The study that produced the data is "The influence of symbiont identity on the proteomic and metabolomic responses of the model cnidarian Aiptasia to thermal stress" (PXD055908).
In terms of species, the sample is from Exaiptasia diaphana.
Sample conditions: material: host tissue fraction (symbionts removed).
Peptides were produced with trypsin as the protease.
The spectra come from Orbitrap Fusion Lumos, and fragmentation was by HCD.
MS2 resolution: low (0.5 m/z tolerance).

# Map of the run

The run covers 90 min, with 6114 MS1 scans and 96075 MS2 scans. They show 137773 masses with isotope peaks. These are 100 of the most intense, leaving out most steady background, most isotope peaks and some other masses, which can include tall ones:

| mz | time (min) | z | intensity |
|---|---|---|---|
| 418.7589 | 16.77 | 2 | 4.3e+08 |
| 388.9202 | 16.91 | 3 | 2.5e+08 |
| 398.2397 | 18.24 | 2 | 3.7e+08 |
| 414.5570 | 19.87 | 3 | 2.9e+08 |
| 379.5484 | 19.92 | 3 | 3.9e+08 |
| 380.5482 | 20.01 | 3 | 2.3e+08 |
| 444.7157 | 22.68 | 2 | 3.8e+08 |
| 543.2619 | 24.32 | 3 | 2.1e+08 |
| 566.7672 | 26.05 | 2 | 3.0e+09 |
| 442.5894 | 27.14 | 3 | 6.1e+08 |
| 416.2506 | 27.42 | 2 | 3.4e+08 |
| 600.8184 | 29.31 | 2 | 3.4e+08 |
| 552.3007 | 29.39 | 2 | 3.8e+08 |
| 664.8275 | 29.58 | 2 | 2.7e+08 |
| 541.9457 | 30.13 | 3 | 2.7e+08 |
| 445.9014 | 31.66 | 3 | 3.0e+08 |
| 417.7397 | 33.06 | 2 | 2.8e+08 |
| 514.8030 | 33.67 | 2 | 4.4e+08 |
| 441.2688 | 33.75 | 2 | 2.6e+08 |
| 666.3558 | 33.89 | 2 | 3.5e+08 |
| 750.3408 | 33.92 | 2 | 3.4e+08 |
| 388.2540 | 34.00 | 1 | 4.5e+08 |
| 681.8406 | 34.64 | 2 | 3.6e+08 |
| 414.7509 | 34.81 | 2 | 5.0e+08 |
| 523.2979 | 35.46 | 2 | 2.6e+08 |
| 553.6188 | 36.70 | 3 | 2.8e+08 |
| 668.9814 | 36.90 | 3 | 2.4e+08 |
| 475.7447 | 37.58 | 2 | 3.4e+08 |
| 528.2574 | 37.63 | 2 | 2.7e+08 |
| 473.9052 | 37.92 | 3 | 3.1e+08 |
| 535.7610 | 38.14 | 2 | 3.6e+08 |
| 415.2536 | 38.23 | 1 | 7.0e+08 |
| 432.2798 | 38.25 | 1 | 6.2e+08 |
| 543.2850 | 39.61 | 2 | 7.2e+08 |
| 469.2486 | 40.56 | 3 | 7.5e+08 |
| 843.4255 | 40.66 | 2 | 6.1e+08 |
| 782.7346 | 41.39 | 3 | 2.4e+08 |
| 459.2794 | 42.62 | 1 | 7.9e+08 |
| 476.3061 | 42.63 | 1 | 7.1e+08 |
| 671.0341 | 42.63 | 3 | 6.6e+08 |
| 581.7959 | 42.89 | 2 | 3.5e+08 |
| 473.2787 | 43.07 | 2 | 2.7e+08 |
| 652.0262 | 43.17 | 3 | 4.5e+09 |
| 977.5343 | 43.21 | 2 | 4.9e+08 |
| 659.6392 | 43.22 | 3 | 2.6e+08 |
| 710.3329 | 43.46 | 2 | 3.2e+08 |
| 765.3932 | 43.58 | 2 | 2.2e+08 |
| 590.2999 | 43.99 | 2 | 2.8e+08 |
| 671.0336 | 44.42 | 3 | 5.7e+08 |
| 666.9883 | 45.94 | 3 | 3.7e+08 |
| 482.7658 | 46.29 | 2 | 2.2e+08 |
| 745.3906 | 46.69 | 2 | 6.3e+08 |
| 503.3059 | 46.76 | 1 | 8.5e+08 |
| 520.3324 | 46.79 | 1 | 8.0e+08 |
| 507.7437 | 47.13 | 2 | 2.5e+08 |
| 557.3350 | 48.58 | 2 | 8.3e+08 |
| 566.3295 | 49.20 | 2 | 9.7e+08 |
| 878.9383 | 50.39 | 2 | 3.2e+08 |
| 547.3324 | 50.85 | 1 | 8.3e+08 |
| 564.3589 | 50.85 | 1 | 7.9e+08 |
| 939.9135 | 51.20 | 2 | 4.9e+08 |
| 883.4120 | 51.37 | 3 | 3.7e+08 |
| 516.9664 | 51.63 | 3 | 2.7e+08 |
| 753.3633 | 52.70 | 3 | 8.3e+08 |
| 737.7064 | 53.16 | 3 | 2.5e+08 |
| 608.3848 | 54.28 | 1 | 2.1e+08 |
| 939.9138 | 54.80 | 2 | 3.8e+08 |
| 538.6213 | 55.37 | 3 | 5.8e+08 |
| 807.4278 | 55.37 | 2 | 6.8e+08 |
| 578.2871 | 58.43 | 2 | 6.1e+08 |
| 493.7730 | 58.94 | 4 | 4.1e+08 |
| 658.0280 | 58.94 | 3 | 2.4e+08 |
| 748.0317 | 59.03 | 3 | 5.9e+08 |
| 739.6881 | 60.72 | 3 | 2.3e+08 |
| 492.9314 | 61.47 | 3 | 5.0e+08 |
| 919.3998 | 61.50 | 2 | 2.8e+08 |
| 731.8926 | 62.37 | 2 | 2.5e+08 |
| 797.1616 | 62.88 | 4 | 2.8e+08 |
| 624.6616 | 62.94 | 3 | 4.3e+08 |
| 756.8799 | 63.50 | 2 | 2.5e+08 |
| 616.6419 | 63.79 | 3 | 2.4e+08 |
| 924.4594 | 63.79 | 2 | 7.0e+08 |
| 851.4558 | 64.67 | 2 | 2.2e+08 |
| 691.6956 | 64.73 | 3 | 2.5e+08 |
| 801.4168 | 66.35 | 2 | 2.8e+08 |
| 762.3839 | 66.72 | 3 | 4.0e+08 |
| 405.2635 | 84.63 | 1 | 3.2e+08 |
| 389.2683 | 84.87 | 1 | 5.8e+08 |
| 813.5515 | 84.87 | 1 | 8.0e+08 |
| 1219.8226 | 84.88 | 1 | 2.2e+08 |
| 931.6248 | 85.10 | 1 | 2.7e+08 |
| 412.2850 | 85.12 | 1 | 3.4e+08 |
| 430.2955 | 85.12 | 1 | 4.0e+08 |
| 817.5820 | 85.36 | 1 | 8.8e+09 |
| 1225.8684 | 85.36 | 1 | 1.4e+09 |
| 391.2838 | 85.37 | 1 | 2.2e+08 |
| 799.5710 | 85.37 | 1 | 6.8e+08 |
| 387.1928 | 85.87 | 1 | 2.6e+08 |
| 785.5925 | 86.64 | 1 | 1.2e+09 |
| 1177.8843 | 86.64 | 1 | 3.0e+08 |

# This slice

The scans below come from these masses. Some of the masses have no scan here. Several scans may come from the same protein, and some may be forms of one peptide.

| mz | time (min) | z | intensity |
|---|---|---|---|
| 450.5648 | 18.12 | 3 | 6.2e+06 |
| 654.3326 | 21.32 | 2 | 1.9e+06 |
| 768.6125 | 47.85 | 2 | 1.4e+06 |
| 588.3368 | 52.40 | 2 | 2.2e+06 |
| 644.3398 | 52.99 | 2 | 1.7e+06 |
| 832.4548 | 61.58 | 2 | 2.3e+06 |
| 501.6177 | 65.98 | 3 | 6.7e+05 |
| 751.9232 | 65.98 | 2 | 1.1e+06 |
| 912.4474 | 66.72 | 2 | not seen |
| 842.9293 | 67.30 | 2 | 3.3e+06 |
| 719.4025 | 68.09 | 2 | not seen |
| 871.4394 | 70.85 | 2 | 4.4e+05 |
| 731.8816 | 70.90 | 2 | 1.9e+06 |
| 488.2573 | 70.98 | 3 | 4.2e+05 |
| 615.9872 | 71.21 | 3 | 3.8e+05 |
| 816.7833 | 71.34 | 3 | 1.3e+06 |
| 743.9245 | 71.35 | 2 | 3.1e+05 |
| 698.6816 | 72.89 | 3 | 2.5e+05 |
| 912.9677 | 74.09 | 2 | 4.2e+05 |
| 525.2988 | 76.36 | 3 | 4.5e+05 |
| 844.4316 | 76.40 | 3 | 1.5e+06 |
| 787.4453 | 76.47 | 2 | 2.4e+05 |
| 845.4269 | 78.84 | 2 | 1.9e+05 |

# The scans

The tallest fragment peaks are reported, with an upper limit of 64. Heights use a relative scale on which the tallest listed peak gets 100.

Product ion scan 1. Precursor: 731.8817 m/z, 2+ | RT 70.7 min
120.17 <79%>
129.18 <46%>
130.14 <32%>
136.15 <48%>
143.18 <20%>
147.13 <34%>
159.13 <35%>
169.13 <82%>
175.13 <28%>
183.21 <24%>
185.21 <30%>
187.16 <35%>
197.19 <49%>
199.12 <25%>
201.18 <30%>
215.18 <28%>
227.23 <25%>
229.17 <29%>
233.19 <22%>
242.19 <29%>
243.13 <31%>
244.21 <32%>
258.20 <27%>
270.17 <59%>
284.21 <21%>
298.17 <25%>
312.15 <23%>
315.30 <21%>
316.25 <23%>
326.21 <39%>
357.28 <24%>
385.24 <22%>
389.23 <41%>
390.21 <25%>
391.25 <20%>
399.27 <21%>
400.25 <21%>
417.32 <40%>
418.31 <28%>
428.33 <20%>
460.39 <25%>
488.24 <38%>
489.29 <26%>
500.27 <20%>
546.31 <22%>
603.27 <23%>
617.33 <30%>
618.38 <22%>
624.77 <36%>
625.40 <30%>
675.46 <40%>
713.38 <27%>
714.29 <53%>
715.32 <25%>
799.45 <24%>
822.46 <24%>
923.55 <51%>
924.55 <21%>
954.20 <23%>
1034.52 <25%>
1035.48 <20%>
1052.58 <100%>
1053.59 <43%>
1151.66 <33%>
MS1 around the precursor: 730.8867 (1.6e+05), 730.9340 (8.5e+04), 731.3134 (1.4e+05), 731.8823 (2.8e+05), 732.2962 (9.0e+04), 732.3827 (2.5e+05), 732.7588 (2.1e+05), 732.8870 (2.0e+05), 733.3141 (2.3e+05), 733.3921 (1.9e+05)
Candidate peptides:
1. VDPVETFWAGLTK 99%
Protein: Uncharacterized protein (A0A913XTY2)
Peak labels: 1052.58 -> y9, 120.17 -> immonium F, 923.55 -> y8, 197.19 -> b2-H2O, 129.18 -> y1-H2O, 1053.59 -> y9 isotope, 675.46 -> y6, 624.77 -> y11++, 159.13 -> immonium W, 187.16 -> a2, 147.13 -> y1, 1151.66 -> y10, 215.18 -> b2, 418.31 -> y4, 489.29 -> y5, 1034.52 -> y9-H2O, 822.46 -> y7, 312.15 -> b3, 924.55 -> y8 isotope, 400.25 -> y4-H2O, 284.21 -> a3, 1035.48 -> y9-H2O isotope

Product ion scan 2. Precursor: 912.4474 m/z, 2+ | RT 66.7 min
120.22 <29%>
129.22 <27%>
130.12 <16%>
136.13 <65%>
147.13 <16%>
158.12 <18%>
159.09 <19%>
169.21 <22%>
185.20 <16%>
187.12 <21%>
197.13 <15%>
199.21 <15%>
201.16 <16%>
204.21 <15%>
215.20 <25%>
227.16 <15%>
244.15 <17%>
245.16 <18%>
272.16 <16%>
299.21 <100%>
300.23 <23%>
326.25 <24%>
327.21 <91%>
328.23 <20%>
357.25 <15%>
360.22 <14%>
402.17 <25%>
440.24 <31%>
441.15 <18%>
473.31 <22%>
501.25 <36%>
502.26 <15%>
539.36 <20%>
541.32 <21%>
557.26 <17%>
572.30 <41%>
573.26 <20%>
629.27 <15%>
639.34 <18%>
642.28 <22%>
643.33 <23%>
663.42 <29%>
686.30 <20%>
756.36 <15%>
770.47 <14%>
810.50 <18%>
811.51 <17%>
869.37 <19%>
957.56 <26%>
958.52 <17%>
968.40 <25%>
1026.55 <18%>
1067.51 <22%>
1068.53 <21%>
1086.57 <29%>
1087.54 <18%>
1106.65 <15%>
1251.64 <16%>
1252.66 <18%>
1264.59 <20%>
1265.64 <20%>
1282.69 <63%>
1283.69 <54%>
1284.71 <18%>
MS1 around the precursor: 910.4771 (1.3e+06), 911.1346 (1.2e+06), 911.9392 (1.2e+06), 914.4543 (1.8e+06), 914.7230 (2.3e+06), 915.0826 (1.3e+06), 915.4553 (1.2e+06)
Candidate peptides:
1. YYITPVEFFSGSEVGK isolated at M+1 99%
Protein: Uncharacterized protein (A0A913X4B9)
Peak labels: 299.21 -> a2, 327.21 -> b2, 1282.69 -> y12, 1283.69 -> y12 isotope, 440.24 -> b3, 120.22 -> immonium F, 1086.57 -> y10, 663.42 -> y7, 129.22 -> y1-H2O, 957.56 -> y9, 187.12 -> y2-NH3, 541.32 -> b4, 1265.64 -> y12-NH3, 810.50 -> y8, 1087.54 -> y10 isotope, 958.52 -> y9 isotope, 147.13 -> y1, 204.21 -> y2

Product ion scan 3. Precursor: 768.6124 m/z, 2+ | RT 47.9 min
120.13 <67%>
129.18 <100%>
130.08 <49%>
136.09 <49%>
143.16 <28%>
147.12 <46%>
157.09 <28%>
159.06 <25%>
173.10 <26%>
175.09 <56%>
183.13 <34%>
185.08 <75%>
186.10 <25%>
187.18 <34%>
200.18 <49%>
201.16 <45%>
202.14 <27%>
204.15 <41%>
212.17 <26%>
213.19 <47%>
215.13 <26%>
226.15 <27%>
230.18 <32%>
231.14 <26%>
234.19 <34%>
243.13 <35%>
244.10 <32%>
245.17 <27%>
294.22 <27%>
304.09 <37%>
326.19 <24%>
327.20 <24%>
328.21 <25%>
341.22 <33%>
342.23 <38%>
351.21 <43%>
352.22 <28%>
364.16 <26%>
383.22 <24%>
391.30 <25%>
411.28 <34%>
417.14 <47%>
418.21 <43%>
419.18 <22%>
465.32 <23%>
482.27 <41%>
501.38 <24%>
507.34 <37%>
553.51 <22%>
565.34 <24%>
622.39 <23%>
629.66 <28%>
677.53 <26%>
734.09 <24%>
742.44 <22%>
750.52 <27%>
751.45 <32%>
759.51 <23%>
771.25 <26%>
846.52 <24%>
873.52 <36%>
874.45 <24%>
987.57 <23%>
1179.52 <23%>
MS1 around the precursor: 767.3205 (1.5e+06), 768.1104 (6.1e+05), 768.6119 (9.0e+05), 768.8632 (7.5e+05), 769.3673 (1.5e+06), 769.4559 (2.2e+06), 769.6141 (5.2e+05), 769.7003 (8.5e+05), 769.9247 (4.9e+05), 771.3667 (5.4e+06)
Candidate peptides: no reliable match

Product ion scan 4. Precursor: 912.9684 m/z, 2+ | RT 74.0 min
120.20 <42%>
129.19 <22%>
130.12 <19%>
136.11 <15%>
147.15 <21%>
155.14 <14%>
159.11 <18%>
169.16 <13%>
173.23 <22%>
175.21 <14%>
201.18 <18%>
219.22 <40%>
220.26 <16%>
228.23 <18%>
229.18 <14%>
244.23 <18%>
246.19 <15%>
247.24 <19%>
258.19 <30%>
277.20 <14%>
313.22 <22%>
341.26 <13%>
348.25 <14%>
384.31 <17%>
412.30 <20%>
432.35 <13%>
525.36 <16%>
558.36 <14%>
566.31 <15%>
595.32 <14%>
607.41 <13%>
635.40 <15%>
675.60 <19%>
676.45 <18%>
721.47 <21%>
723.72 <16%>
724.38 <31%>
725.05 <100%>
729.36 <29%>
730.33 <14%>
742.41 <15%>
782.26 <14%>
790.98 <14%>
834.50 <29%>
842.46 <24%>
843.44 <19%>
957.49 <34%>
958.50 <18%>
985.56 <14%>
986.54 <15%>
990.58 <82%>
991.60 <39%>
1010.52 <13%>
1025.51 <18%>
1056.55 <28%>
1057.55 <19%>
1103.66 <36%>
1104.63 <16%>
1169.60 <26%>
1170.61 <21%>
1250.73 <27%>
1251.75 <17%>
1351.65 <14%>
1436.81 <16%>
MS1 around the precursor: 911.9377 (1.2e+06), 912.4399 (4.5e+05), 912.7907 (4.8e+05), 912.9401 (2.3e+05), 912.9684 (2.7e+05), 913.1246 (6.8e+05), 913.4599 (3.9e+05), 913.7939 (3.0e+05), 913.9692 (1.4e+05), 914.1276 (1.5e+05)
Candidate peptides:
1. TVGMGEFIGVLNGVEFR 99%
Protein: Uncharacterized protein (A0A913X4B9)
Peak labels: 990.58 -> y9, 120.20 -> immonium F, 1103.66 -> y10, 258.19 -> b3, 834.50 -> y7, 1250.73 -> y11, 173.23 -> a2, 721.47 -> y6, 201.18 -> b2, 1251.75 -> y11 isotope, 1436.81 -> y13, 175.21 -> y1, 607.41 -> y5

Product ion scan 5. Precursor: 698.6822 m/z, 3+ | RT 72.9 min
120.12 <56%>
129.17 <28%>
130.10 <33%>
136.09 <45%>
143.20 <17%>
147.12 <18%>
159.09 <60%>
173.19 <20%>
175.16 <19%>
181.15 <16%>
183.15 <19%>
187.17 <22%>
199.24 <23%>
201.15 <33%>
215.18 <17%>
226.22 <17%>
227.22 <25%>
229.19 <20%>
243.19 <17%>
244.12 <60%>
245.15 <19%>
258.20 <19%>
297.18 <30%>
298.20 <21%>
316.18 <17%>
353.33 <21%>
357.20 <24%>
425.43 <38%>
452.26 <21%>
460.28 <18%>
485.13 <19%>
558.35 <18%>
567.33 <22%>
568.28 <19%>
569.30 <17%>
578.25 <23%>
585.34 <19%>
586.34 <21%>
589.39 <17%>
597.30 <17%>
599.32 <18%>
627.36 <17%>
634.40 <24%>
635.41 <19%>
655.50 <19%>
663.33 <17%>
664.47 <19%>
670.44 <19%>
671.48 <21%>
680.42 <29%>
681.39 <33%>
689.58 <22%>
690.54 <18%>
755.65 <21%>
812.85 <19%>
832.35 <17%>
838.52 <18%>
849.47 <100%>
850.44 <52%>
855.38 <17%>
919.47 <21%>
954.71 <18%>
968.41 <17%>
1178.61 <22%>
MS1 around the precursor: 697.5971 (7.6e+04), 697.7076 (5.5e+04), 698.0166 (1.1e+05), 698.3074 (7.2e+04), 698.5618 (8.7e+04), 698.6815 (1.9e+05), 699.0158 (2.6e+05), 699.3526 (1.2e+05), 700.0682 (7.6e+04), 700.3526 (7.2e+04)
Candidate peptides:
1. WGLLDSLMSEIPGKDNYR 99%
Protein: Uncharacterized protein (A0A913X4B9)
Peak labels: 849.47 -> y7, 244.12 -> b2, 159.09 -> immonium W, 850.44 -> y7 isotope, 136.09 -> immonium Y, 425.43 -> y7++, 357.20 -> b3, 1178.61 -> y10, 567.33 -> y4, 755.65 -> y13++ or b14-H2O++, 452.26 -> y3, 655.50 -> y11++, 585.34 -> b5, 812.85 -> y14++ or b15-H2O++, 175.16 -> y1, 954.71 -> y17++

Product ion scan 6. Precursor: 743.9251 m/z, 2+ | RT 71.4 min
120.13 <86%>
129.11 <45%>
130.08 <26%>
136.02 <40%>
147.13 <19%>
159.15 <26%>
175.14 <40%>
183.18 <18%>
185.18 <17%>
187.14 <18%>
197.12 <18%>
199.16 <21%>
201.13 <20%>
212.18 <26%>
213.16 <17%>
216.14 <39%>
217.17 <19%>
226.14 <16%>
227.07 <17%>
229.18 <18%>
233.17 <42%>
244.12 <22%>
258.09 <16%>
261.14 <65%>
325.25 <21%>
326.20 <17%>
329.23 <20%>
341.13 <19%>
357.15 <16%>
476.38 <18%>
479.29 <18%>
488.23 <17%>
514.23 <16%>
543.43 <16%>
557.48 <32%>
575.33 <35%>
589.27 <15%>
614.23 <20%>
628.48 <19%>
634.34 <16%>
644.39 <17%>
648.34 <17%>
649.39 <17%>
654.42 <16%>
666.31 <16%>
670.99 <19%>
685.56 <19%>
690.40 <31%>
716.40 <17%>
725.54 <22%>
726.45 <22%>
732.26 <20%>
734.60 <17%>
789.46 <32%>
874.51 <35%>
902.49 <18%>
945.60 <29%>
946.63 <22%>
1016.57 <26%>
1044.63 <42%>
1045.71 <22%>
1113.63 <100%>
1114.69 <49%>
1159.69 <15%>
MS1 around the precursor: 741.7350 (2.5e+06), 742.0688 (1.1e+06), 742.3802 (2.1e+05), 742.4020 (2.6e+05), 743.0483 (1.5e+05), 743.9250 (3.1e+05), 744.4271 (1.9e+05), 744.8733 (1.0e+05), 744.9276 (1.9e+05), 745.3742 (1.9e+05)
Candidate peptides:
1. IFLPNIVDVGIMR 99%
Protein: Uncharacterized protein (A0A913X4B9)
Peak labels: 1113.63 -> y10, 120.13 -> immonium F, 261.14 -> b2, 1114.69 -> y10 isotope, 233.17 -> a2, 175.14 -> y1, 575.33 -> y5, 789.46 -> y7, 557.48 -> y10++, 690.40 -> y6, 1016.57 -> y9, 902.49 -> y8, 476.38 -> y4

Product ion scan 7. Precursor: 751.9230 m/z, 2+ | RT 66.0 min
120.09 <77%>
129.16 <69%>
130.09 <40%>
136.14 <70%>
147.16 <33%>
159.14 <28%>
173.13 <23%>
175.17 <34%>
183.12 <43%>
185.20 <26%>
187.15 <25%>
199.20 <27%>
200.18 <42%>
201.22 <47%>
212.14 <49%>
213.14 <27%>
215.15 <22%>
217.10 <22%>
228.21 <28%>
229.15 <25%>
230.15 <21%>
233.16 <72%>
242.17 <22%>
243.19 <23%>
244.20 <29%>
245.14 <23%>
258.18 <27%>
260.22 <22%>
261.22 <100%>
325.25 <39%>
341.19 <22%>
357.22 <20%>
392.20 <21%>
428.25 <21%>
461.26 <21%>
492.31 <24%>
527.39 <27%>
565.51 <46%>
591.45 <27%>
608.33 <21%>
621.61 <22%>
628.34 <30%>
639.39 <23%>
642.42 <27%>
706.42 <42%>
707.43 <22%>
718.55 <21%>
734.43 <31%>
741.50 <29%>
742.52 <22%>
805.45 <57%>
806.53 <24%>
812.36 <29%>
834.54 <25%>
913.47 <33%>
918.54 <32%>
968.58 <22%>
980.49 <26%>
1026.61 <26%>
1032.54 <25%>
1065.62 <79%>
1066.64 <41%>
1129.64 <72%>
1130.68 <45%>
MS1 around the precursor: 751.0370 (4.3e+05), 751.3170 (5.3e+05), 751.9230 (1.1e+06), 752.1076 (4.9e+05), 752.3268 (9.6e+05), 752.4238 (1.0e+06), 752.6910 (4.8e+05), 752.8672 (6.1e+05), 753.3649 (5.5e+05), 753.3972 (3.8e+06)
Relative to scan 6, the neutral mass is about 16.00 Da heavier. Shared peaks include that scan's b2 and y1. Moved by the same mass: scan 6's y4 to 492.31, y5 to 591.45, y6 to 706.42, y7 to 805.45, y8 to 918.54.
Candidate peptides:
1. IFLPNIVDVGIM[Oxidation]R 99%
Protein: Uncharacterized protein (A0A913X4B9)
Peak labels: 261.22 -> b2, 120.09 -> immonium F, 1129.64 -> y10, 233.16 -> a2, 805.45 -> y7, 565.51 -> y10++, 1130.68 -> y10 isotope, 706.42 -> y6, 175.17 -> y1, 918.54 -> y8, 591.45 -> y5, 1032.54 -> y9, 492.31 -> y4, 806.53 -> y7 isotope, 243.19 -> b2-H2O, 707.43 -> y6 isotope

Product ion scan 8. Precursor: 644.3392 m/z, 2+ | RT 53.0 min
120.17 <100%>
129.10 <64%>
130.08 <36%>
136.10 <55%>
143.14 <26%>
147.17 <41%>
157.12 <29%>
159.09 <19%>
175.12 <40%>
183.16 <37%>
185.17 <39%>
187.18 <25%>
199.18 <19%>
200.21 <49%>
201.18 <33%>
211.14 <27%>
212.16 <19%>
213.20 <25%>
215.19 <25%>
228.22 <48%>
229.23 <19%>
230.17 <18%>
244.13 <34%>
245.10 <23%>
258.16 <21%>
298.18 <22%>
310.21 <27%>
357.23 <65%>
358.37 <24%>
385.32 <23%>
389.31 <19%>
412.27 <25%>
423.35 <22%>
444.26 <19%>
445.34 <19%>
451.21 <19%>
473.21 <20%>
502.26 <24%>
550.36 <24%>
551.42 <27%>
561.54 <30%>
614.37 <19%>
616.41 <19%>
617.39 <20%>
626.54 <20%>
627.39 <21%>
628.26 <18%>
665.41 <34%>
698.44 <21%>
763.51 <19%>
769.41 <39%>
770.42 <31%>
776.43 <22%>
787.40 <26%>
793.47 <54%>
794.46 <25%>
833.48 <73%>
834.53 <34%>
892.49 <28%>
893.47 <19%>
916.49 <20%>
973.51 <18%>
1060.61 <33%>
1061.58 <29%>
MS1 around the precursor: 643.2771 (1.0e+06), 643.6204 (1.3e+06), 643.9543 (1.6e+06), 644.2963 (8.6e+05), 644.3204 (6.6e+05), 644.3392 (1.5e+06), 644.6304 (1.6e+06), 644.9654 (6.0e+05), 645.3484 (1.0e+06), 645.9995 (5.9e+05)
Candidate peptides:
1. INSGFAFQIYK 99%
Protein: Uncharacterized protein (A0A913XTY2)
Peak labels: 120.17 -> immonium F, 129.10 -> y1-H2O, 136.10 -> immonium Y, 200.21 -> a2, 228.22 -> b2, 147.17 -> y1, 769.41 -> y6, 1060.61 -> y9, 211.14 -> b2-NH3, 551.42 -> y4, 310.21 -> y2, 502.26 -> b5-NH3, 385.32 -> y6++, 423.35 -> y3, 298.18 -> b3-NH3, 698.44 -> y5, 916.49 -> y7, 973.51 -> y8

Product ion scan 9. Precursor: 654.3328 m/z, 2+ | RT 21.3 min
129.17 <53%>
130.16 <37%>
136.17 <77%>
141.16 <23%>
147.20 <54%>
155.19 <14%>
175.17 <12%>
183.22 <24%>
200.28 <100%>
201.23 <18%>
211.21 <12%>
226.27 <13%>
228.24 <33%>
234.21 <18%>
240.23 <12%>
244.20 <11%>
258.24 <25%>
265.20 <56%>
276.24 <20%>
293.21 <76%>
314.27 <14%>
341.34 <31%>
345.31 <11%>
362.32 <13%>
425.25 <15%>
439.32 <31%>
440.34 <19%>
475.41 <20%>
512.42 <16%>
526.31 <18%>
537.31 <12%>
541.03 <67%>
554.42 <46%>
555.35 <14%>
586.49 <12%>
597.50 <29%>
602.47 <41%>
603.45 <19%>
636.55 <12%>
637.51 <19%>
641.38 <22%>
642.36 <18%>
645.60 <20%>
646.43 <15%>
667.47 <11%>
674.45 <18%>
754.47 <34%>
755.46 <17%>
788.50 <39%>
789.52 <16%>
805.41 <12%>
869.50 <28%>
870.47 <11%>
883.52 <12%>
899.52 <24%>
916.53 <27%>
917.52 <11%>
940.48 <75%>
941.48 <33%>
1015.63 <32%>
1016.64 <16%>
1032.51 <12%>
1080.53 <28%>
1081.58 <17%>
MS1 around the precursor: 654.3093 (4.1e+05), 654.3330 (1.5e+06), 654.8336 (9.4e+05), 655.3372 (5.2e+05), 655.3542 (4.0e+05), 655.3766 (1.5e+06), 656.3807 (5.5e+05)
Candidate peptides:
1. YEVQNAQLQSK 99%
Protein: Uncharacterized protein (A0A913X4B9)
Peak labels: 293.21 -> b2, 265.20 -> a2, 147.20 -> y1, 129.17 -> y1-H2O, 788.50 -> y7, 1015.63 -> y9, 916.53 -> y8, 899.52 -> y8-NH3, 475.41 -> y4, 645.60 -> precursor-H2O++, 603.45 -> y5, 674.45 -> y6, 234.21 -> y2, 789.52 -> y7 isotope, 1016.64 -> y9 isotope, 362.32 -> y3, 805.41 -> a7, 917.52 -> y8 isotope

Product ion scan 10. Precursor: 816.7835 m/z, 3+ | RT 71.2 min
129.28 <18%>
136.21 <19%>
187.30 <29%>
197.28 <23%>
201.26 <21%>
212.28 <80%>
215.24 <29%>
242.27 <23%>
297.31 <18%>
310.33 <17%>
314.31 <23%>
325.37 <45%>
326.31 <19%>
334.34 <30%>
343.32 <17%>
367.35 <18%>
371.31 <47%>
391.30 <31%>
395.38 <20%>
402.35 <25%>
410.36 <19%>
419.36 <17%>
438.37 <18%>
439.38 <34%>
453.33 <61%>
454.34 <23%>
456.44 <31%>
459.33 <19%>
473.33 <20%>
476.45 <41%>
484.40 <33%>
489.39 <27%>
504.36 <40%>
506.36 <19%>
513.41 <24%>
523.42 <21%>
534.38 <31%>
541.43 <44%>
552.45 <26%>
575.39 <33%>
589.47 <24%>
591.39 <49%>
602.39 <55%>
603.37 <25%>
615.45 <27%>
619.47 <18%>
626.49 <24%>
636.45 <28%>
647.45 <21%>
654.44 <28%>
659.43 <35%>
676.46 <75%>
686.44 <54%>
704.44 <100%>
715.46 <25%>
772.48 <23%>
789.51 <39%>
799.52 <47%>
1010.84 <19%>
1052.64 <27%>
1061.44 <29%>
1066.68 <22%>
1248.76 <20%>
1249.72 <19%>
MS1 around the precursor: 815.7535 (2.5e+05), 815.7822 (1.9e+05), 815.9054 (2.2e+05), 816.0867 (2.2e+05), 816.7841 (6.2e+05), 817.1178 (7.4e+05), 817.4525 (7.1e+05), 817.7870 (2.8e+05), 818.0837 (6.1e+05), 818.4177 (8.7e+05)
Candidate peptides:
1. ITLTGTGTIKVDPVETFWAGLTK 80%
Protein: Uncharacterized protein (A0A913XTY2), if the peptide is right
Peak labels: 602.39 -> y16+++, 534.38 -> b11-H2O++, 215.24 -> b2 or b4++, 1061.44 -> y20++, 1052.64 -> y9, 489.39 -> y5, 626.49 -> b7-H2O, 197.28 -> b2-H2O, 1248.76 -> y11, 1010.84 -> y19++, 1249.72 -> y11 isotope, 310.33 -> b3-H2O, 343.32 -> y3-H2O

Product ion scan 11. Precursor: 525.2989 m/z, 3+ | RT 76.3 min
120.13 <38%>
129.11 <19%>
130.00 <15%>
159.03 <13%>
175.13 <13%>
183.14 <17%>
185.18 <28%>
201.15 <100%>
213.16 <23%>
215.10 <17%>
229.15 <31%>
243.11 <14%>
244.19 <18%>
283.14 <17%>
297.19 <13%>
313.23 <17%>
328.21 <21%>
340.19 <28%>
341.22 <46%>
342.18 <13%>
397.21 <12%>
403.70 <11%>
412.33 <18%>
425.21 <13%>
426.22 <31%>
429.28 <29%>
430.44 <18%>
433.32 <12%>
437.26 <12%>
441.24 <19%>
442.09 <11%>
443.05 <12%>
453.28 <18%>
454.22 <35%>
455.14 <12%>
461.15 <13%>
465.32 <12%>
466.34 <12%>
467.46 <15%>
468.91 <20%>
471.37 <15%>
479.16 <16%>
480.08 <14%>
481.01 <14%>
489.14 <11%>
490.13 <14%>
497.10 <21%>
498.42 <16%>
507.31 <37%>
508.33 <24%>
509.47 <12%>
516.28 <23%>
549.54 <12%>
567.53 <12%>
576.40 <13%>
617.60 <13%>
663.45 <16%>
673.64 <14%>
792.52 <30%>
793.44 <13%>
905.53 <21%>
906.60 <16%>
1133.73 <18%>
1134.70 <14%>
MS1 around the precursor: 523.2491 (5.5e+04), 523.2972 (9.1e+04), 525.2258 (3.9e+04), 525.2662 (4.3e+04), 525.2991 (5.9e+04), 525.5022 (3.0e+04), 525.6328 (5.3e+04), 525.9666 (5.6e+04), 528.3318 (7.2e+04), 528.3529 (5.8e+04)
Candidate peptides:
1. DLLVDLLESFPGKK 99%
Protein: Vacuolar protein sorting-associated protein 33B-like (A0A913Y8N6)
Peak labels: 201.15 -> a2, 120.13 -> immonium F, 229.15 -> b2, 792.52 -> y7, 429.28 -> y4, 905.53 -> y8, 441.24 -> b4, 129.11 -> y1-H2O, 453.28 -> y8++, 1133.73 -> y10, 663.45 -> y6, 1134.70 -> y10 isotope, 673.64 -> y12++, 793.44 -> y7 isotope, 576.40 -> y5, 567.53 -> y10++, 397.21 -> y7++

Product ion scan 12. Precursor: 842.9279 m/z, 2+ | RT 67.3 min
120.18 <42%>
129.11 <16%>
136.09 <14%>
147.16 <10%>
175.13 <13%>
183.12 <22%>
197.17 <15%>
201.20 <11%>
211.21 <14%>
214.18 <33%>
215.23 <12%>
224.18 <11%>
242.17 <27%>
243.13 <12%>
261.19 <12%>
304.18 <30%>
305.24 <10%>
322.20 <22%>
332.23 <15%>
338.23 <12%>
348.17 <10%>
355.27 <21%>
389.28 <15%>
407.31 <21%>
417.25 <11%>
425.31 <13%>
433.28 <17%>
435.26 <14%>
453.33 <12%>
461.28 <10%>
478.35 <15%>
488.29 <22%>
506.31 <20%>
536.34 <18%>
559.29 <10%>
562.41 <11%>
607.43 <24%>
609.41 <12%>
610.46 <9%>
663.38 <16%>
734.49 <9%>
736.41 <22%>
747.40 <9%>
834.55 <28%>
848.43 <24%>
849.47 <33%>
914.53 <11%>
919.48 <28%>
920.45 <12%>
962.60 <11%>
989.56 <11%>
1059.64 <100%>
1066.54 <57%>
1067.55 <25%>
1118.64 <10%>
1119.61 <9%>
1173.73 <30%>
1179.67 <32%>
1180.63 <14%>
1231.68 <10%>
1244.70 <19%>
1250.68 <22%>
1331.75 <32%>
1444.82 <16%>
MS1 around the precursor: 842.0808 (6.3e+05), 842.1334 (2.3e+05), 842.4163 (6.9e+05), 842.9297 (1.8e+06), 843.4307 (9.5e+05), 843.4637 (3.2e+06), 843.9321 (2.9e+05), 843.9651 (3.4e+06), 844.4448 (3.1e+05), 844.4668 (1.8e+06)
Candidate peptides:
1. SSFLAIFANATEQASK 99%
Protein: Uncharacterized protein (A0A913WQA5)
Peak labels: 1066.54 -> y10, 120.18 -> immonium F, 1179.67 -> y11, 304.18 -> b3-H2O, 919.48 -> y9, 1067.55 -> y10 isotope, 848.43 -> y8, 322.20 -> b3, 1250.68 -> y12, 488.29 -> b5-H2O, 407.31 -> a4, 506.31 -> b5, 433.28 -> y4, 129.11 -> y1-H2O, 663.38 -> y6, 478.35 -> a5, 1180.63 -> y11 isotope, 435.26 -> b4, 175.13 -> b2, 920.45 -> y9 isotope, 562.41 -> y5, 417.25 -> b4-H2O, 147.16 -> y1 or a2, 305.24 -> y3, 734.49 -> y7

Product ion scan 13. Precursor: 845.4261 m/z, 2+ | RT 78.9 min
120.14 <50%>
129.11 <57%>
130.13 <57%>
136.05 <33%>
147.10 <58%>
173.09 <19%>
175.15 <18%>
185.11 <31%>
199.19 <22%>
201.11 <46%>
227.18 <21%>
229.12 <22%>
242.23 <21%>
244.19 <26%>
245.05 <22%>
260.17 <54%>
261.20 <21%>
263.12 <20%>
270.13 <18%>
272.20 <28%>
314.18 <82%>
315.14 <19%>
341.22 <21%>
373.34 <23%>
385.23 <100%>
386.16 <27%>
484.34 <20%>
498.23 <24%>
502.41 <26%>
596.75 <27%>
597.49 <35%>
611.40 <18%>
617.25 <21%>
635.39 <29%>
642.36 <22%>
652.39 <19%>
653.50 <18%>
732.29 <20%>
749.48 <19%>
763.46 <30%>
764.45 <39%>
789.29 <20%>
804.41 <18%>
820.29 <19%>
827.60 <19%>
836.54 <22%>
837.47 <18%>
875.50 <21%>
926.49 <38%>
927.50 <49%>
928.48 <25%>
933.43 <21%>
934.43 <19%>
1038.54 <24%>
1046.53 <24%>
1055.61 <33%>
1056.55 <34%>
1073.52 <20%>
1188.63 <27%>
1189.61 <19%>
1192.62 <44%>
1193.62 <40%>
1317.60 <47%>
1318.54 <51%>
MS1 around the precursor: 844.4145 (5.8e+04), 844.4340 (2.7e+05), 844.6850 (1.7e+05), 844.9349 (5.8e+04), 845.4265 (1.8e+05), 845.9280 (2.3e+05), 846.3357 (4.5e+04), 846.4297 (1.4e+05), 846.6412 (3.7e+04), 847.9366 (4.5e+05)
Candidate peptides:
1. [Acetyl]-AAEAIHQYFDEILK 99%
Protein: Uncharacterized protein (A0A913WQA5)
Peak labels: 385.23 -> b4, 314.18 -> b3, 147.10 -> y1, 130.13 -> y1-NH3, 129.11 -> y1-H2O, 260.17 -> y2, 120.14 -> immonium F, 927.50 -> y7, 1317.60 -> b11, 1192.62 -> y9, 1193.62 -> y9 isotope, 764.45 -> y6, 926.49 -> b8, 1056.55 -> b9-NH3, 1055.61 -> y8, 136.05 -> immonium Y, 185.11 -> b2, 763.46 -> b7, 635.39 -> b6, 1188.63 -> b10, 596.75 -> y9++, 386.16 -> b4 isotope, 502.41 -> y4, 928.48 -> y7 isotope, 1038.54 -> y8-NH3, 498.23 -> b5, 373.34 -> y3, 836.54 -> precursor-H2O++, 617.25 -> b6-H2O or y5, 242.23 -> y2-H2O, 484.34 -> y4-H2O, 1073.52 -> b9, 1189.61 -> b10 isotope

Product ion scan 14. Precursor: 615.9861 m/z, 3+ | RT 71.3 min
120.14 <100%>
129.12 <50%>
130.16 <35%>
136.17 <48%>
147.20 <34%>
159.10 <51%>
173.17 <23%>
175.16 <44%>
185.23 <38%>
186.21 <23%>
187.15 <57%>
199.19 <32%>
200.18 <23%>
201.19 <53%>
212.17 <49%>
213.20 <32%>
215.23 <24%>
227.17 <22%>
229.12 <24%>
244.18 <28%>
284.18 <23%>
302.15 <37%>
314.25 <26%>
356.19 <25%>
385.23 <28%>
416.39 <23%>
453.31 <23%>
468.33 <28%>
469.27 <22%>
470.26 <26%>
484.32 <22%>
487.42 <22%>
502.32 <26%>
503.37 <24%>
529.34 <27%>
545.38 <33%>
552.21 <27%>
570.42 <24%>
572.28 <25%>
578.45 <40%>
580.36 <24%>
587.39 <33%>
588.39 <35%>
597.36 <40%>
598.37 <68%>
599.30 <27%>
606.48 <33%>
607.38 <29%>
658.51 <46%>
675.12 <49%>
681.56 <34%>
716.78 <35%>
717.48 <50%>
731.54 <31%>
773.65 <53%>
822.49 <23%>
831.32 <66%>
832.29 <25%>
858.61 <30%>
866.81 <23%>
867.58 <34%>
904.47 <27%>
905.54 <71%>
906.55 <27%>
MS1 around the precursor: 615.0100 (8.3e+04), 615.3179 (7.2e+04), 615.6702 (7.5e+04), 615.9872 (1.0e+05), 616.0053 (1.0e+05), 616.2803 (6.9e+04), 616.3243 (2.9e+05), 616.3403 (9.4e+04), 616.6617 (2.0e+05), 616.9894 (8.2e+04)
Against scan 13, the neutral mass is about 156.10 Da heavier. Recurring here: scan 13's b2, b3 and b4. Shifted by that mass, divided by the ion's charge: scan 13's y2 to 416.39 (y3 here), y3 to 529.34 (y4 here), y4 to 658.51 (y5 here), y9++ to 675.12 (y10++ here).
Candidate peptides:
1. [Acetyl]-AAEAIHQYFDEILKR 99%
Protein: Uncharacterized protein (A0A913WQA5)
Peak labels: 120.14 -> immonium F, 773.65 -> y6, 675.12 -> y10++, 136.17 -> immonium Y, 658.51 -> y5, 175.16 -> y1, 185.23 -> b2, 606.48 -> y9++, 731.54 -> y11++, 385.23 -> b4, 529.34 -> y4, 314.25 -> b3, 416.39 -> y3

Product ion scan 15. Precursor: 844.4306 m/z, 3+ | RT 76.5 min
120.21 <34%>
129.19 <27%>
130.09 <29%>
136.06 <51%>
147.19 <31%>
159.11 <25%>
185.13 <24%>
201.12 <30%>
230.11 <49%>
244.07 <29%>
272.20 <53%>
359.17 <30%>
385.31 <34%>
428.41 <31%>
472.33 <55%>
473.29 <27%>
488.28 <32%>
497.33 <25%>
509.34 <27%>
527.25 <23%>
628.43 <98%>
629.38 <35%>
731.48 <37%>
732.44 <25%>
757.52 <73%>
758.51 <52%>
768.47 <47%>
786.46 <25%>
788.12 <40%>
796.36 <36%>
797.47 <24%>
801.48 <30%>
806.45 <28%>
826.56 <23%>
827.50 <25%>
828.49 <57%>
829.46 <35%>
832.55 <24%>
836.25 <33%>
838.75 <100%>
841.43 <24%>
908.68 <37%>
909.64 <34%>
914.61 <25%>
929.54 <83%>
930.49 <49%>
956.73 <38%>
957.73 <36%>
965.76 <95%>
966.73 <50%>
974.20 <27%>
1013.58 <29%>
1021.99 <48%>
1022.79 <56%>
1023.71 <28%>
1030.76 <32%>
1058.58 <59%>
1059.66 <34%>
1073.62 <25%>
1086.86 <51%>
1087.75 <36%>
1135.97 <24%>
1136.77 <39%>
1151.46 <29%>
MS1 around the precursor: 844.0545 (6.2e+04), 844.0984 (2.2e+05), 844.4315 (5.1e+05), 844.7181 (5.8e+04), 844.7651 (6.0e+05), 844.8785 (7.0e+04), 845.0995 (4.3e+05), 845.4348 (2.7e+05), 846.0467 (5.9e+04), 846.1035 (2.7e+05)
Candidate peptides:
1. ASPATVQWLLENYETAEGVSLPR 99%
Protein: RFX-type winged-helix domain-containing protein (A0A913XVY4)
Peak labels: 838.75 -> precursor-H2O+++, 628.43 -> y6, 929.54 -> y9, 757.52 -> y7, 1058.58 -> y10, 828.49 -> y8, 472.33 -> y4, 272.20 -> y2, 136.06 -> immonium Y, 930.49 -> y9 isotope, 629.38 -> y6 isotope, 829.46 -> y8 isotope, 385.31 -> y3, 1059.66 -> y10 isotope, 1030.76 -> b19++, 509.34 -> b6-H2O, 841.43 -> b8, 527.25 -> b6

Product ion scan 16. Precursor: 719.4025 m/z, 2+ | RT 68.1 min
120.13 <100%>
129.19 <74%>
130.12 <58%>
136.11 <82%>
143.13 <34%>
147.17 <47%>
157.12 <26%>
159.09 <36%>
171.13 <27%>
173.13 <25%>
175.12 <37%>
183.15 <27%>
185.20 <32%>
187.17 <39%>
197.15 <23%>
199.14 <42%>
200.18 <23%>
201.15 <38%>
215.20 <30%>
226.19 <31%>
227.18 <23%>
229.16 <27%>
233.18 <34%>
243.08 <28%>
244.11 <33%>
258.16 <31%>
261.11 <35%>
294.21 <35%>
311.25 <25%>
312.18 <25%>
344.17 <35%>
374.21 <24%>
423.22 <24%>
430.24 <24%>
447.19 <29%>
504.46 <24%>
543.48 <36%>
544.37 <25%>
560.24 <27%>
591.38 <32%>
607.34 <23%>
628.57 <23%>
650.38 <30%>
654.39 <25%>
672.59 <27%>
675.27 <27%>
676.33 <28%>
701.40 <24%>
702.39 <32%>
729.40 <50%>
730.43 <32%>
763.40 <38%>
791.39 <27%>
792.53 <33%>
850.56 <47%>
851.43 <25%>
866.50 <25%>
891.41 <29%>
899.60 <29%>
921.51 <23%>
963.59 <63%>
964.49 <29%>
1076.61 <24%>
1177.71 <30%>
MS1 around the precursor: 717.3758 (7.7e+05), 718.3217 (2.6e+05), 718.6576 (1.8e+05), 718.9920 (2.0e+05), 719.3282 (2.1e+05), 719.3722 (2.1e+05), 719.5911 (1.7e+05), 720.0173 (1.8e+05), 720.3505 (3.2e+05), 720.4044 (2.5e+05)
Candidate peptides:
1. YPTILSGDLFALK 95%
Protein: Uncharacterized protein (A0A913XTY2)
Peak labels: 120.13 -> immonium F, 129.19 -> y1-H2O, 963.59 -> y9, 850.56 -> y8, 147.17 -> y1, 763.40 -> y7, 344.17 -> b3-H2O, 261.11 -> b2, 233.18 -> a2, 591.38 -> y5, 1177.71 -> y11, 964.49 -> y9 isotope, 243.08 -> b2-H2O, 675.27 -> b6, 851.43 -> y8 isotope, 1076.61 -> y10

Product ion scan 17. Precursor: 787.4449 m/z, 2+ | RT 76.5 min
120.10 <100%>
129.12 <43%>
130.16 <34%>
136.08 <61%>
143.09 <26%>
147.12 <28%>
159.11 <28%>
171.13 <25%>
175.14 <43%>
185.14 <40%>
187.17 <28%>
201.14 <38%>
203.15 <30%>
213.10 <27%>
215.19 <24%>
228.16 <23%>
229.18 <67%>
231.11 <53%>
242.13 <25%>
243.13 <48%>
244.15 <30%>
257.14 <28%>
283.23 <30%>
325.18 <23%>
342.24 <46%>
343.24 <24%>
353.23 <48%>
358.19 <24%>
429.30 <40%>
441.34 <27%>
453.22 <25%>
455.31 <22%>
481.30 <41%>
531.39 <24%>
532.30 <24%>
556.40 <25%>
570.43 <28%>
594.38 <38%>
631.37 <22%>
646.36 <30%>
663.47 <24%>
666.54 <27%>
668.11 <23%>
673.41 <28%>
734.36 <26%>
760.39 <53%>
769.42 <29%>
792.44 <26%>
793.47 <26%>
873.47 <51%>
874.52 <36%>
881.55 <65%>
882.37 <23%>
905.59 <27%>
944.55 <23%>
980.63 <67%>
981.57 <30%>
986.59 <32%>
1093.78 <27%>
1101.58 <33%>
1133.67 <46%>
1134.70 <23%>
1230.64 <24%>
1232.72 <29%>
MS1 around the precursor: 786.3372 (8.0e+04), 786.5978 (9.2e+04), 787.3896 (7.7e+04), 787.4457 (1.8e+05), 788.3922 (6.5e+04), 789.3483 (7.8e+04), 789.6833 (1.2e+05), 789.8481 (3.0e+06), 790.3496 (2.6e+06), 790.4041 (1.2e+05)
The same neutral mass as scan 11, at another charge and at about the same time. Shared peaks include that scan's b4, y4, y6, y7, y8, y8++, y10 and y12++.
Candidate peptides:
1. DLLVDLLESFPGKK 99%
Protein: Vacuolar protein sorting-associated protein 33B-like (A0A913Y8N6)
Peak labels: 120.10 -> immonium F, 980.63 -> b9-H2O, 229.18 -> b2, 342.24 -> b3, 1133.67 -> y10, 129.12 -> y1-H2O, 429.30 -> y4, 201.14 -> a2, 981.57 -> b9-H2O isotope, 646.36 -> y6-NH3, 1232.72 -> y11, 147.12 -> y1, 257.14 -> y2-H2O, 673.41 -> y12++, 905.59 -> y8, 441.34 -> b4, 792.44 -> y7, 556.40 -> b5, 453.22 -> y8++, 663.47 -> y6, 1134.70 -> y10 isotope

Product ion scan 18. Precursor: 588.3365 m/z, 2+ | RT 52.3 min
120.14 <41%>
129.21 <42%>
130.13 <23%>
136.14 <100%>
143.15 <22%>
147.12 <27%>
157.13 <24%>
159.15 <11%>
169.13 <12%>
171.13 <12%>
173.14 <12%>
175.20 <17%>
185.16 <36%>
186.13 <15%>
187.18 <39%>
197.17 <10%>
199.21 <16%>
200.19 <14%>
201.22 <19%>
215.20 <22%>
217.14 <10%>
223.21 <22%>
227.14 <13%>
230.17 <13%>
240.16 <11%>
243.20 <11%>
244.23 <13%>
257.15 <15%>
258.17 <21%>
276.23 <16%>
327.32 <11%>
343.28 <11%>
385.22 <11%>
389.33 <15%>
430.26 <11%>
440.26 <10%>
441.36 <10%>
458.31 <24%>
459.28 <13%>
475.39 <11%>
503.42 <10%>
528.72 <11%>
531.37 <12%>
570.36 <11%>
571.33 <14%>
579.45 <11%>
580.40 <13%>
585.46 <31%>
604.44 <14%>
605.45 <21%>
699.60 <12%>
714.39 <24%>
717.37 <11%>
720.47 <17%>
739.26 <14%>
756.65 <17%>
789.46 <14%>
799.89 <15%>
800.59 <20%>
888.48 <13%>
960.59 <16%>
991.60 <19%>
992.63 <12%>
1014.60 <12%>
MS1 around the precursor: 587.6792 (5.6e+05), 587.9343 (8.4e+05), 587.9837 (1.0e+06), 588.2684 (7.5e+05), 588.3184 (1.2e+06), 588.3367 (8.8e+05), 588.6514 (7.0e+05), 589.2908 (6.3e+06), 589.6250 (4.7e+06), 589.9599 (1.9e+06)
Candidate peptides:
1. LAASIDFPLTK 99%
Protein: CAAX prenyl protease (A0A913XZC7)
Peak labels: 129.21 -> y1-H2O, 120.14 -> immonium F, 185.16 -> b2, 147.12 -> y1, 458.31 -> y4, 157.13 -> a2, 605.45 -> y5, 991.60 -> y9, 720.47 -> y6, 571.33 -> b6, 230.17 -> y2-H2O, 992.63 -> y9 isotope, 343.28 -> b4, 579.45 -> precursor-H2O++

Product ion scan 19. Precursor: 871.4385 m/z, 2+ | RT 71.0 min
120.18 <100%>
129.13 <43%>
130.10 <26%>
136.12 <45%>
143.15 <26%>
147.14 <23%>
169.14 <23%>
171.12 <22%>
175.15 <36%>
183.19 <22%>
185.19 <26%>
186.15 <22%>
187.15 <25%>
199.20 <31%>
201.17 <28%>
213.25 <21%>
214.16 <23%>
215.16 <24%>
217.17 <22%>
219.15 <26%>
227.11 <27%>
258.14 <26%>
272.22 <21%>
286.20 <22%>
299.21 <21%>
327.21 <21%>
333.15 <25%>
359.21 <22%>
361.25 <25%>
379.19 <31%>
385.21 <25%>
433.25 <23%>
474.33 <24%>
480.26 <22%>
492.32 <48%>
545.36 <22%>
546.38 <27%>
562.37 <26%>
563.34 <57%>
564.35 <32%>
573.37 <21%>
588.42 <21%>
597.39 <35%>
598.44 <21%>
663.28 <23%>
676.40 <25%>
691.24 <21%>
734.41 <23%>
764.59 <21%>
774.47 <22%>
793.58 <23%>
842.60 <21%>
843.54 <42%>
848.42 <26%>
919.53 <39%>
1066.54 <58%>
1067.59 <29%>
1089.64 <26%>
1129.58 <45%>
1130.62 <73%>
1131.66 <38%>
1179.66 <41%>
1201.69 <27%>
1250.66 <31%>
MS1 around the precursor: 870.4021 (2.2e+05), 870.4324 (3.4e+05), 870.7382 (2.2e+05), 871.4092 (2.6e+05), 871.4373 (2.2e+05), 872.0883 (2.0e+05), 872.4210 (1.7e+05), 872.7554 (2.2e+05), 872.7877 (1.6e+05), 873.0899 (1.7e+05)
Relative to scan 12, this peptide measures about 57.02 Da heavier. The peaks in common include scan 12's y5, y6, y7, y8, y9, y10, y11 and y12. Moved by the same mass: that scan's b3 to 379.19, b4 to 492.32, b5 to 563.34.
Candidate peptides:
1. [Carbamidomethyl]-SSFLAIFANATEQASK 60%
Protein: Uncharacterized protein (A0A913WQA5), if the peptide is right
Peak labels: 120.18 -> immonium F, 1066.54 -> y10, 563.34 -> b5, 492.32 -> b4, 129.13 -> y1-H2O, 1179.66 -> y11, 919.53 -> y9, 1250.66 -> y12, 379.19 -> b3, 1067.59 -> y10 isotope, 562.37 -> y5, 848.42 -> y8, 361.25 -> b3-H2O, 676.40 -> b6, 474.33 -> b4-H2O, 214.16 -> b2-H2O, 663.28 -> y6, 734.41 -> y7, 433.25 -> y4, 147.14 -> y1, 545.36 -> b5-H2O, 217.17 -> y2-NH3

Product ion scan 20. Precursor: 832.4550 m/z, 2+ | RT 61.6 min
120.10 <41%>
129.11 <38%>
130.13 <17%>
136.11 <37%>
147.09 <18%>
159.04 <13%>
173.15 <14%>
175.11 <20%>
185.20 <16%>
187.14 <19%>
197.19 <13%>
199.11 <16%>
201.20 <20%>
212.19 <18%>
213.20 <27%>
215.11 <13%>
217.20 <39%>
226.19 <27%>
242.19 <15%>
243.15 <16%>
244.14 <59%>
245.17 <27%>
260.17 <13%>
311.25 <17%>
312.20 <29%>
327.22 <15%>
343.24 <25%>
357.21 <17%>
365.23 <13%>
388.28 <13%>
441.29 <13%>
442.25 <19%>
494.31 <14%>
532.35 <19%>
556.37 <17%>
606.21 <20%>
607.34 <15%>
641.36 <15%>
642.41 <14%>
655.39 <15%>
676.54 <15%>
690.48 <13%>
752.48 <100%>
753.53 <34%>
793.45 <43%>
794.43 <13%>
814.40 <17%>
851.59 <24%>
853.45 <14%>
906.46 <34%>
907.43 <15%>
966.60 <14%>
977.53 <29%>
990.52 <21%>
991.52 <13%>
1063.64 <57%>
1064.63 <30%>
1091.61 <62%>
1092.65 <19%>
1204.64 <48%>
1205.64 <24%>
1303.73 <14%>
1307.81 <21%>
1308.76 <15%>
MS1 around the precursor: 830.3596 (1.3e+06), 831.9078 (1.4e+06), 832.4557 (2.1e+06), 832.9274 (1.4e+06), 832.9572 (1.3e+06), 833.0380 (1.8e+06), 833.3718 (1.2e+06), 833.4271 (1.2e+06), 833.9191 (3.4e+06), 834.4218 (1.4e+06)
Candidate peptides:
1. ENIPFPDVPPAVLQK 95%
2. ENIPFPDVPPAVQLK 5%
Protein: Uncharacterized protein (A0A913X4B9)
Peak labels, taking the likeliest candidate: 752.48 -> y7, 244.14 -> b2, 1063.64 -> y10, 120.10 -> immonium F, 129.11 -> y1-H2O, 753.53 -> y7 isotope, 1064.63 -> y10 isotope, 226.19 -> b2-H2O, 851.59 -> y8, 1307.81 -> y12, 532.35 -> y10++, 147.09 -> y1, 357.21 -> b3, 1308.76 -> y12 isotope, 655.39 -> y6, 966.60 -> y9, 388.28 -> y3

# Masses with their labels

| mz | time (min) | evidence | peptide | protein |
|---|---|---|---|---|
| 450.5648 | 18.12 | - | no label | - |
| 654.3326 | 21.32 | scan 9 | YEVQNAQLQSK | Uncharacterized protein (A0A913X4B9) |
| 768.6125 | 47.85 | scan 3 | no label | - |
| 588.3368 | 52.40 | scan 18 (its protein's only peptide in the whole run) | LAASIDFPLTK | CAAX prenyl protease (A0A913XZC7) (rests on one peptide) |
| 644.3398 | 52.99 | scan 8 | INSGFAFQIYK | Uncharacterized protein (A0A913XTY2) |
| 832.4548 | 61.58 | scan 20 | ENIPFPDVPPAVLQK | Uncharacterized protein (A0A913X4B9) |
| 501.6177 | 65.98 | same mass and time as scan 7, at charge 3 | IFLPNIVDVGIM[Oxidation]R | Uncharacterized protein (A0A913X4B9) |
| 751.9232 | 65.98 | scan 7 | IFLPNIVDVGIM[Oxidation]R | Uncharacterized protein (A0A913X4B9) |
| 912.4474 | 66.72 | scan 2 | YYITPVEFFSGSEVGK isolated at M+1 | Uncharacterized protein (A0A913X4B9) |
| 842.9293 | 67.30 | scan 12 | SSFLAIFANATEQASK | Uncharacterized protein (A0A913WQA5) |
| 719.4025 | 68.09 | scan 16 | YPTILSGDLFALK | Uncharacterized protein (A0A913XTY2) |
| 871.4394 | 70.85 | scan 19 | [Carbamidomethyl]-SSFLAIFANATEQASK (uncertain) | Uncharacterized protein (A0A913WQA5), if the peptide is right |
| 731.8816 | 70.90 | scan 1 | VDPVETFWAGLTK | Uncharacterized protein (A0A913XTY2) |
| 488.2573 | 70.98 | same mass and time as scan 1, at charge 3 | VDPVETFWAGLTK | Uncharacterized protein (A0A913XTY2) |
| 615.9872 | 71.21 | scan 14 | [Acetyl]-AAEAIHQYFDEILKR | Uncharacterized protein (A0A913WQA5) |
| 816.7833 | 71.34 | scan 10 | ITLTGTGTIKVDPVETFWAGLTK (uncertain) | Uncharacterized protein (A0A913XTY2), if the peptide is right |
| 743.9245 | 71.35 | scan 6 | IFLPNIVDVGIMR | Uncharacterized protein (A0A913X4B9) |
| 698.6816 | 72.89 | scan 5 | WGLLDSLMSEIPGKDNYR | Uncharacterized protein (A0A913X4B9) |
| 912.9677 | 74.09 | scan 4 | TVGMGEFIGVLNGVEFR | Uncharacterized protein (A0A913X4B9) |
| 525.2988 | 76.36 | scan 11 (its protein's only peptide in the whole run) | DLLVDLLESFPGKK | Vacuolar protein sorting-associated protein 33B-like (A0A913Y8N6) (rests on one peptide) |
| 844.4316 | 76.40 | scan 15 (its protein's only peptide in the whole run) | ASPATVQWLLENYETAEGVSLPR | RFX-type winged-helix domain-containing protein (A0A913XVY4) (rests on one peptide) |
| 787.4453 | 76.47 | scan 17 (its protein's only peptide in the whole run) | DLLVDLLESFPGKK | Vacuolar protein sorting-associated protein 33B-like (A0A913Y8N6) (rests on one peptide) |
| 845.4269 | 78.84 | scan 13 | [Acetyl]-AAEAIHQYFDEILK | Uncharacterized protein (A0A913WQA5) |

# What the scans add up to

- Scans 1, 8 and 16: 3 peptides of Uncharacterized protein (A0A913XTY2). These scans cover residues 42-54, 58-70 and 235-245 of its 247 residues. Scan 10 may belong here too.
- Scans 2, 4, 5, 6, 7, 9 and 20: 6 peptides of Uncharacterized protein (A0A913X4B9). These scans cover residues 111-127, 149-163, 338-355, 507-522, 551-563 and 620-630 of its 715 residues.
- Scans 12, 13 and 14: 3 peptides of Uncharacterized protein (A0A913WQA5). These scans cover residues 2-16 and 48-63 of its 125 residues. Scan 19 may belong here too.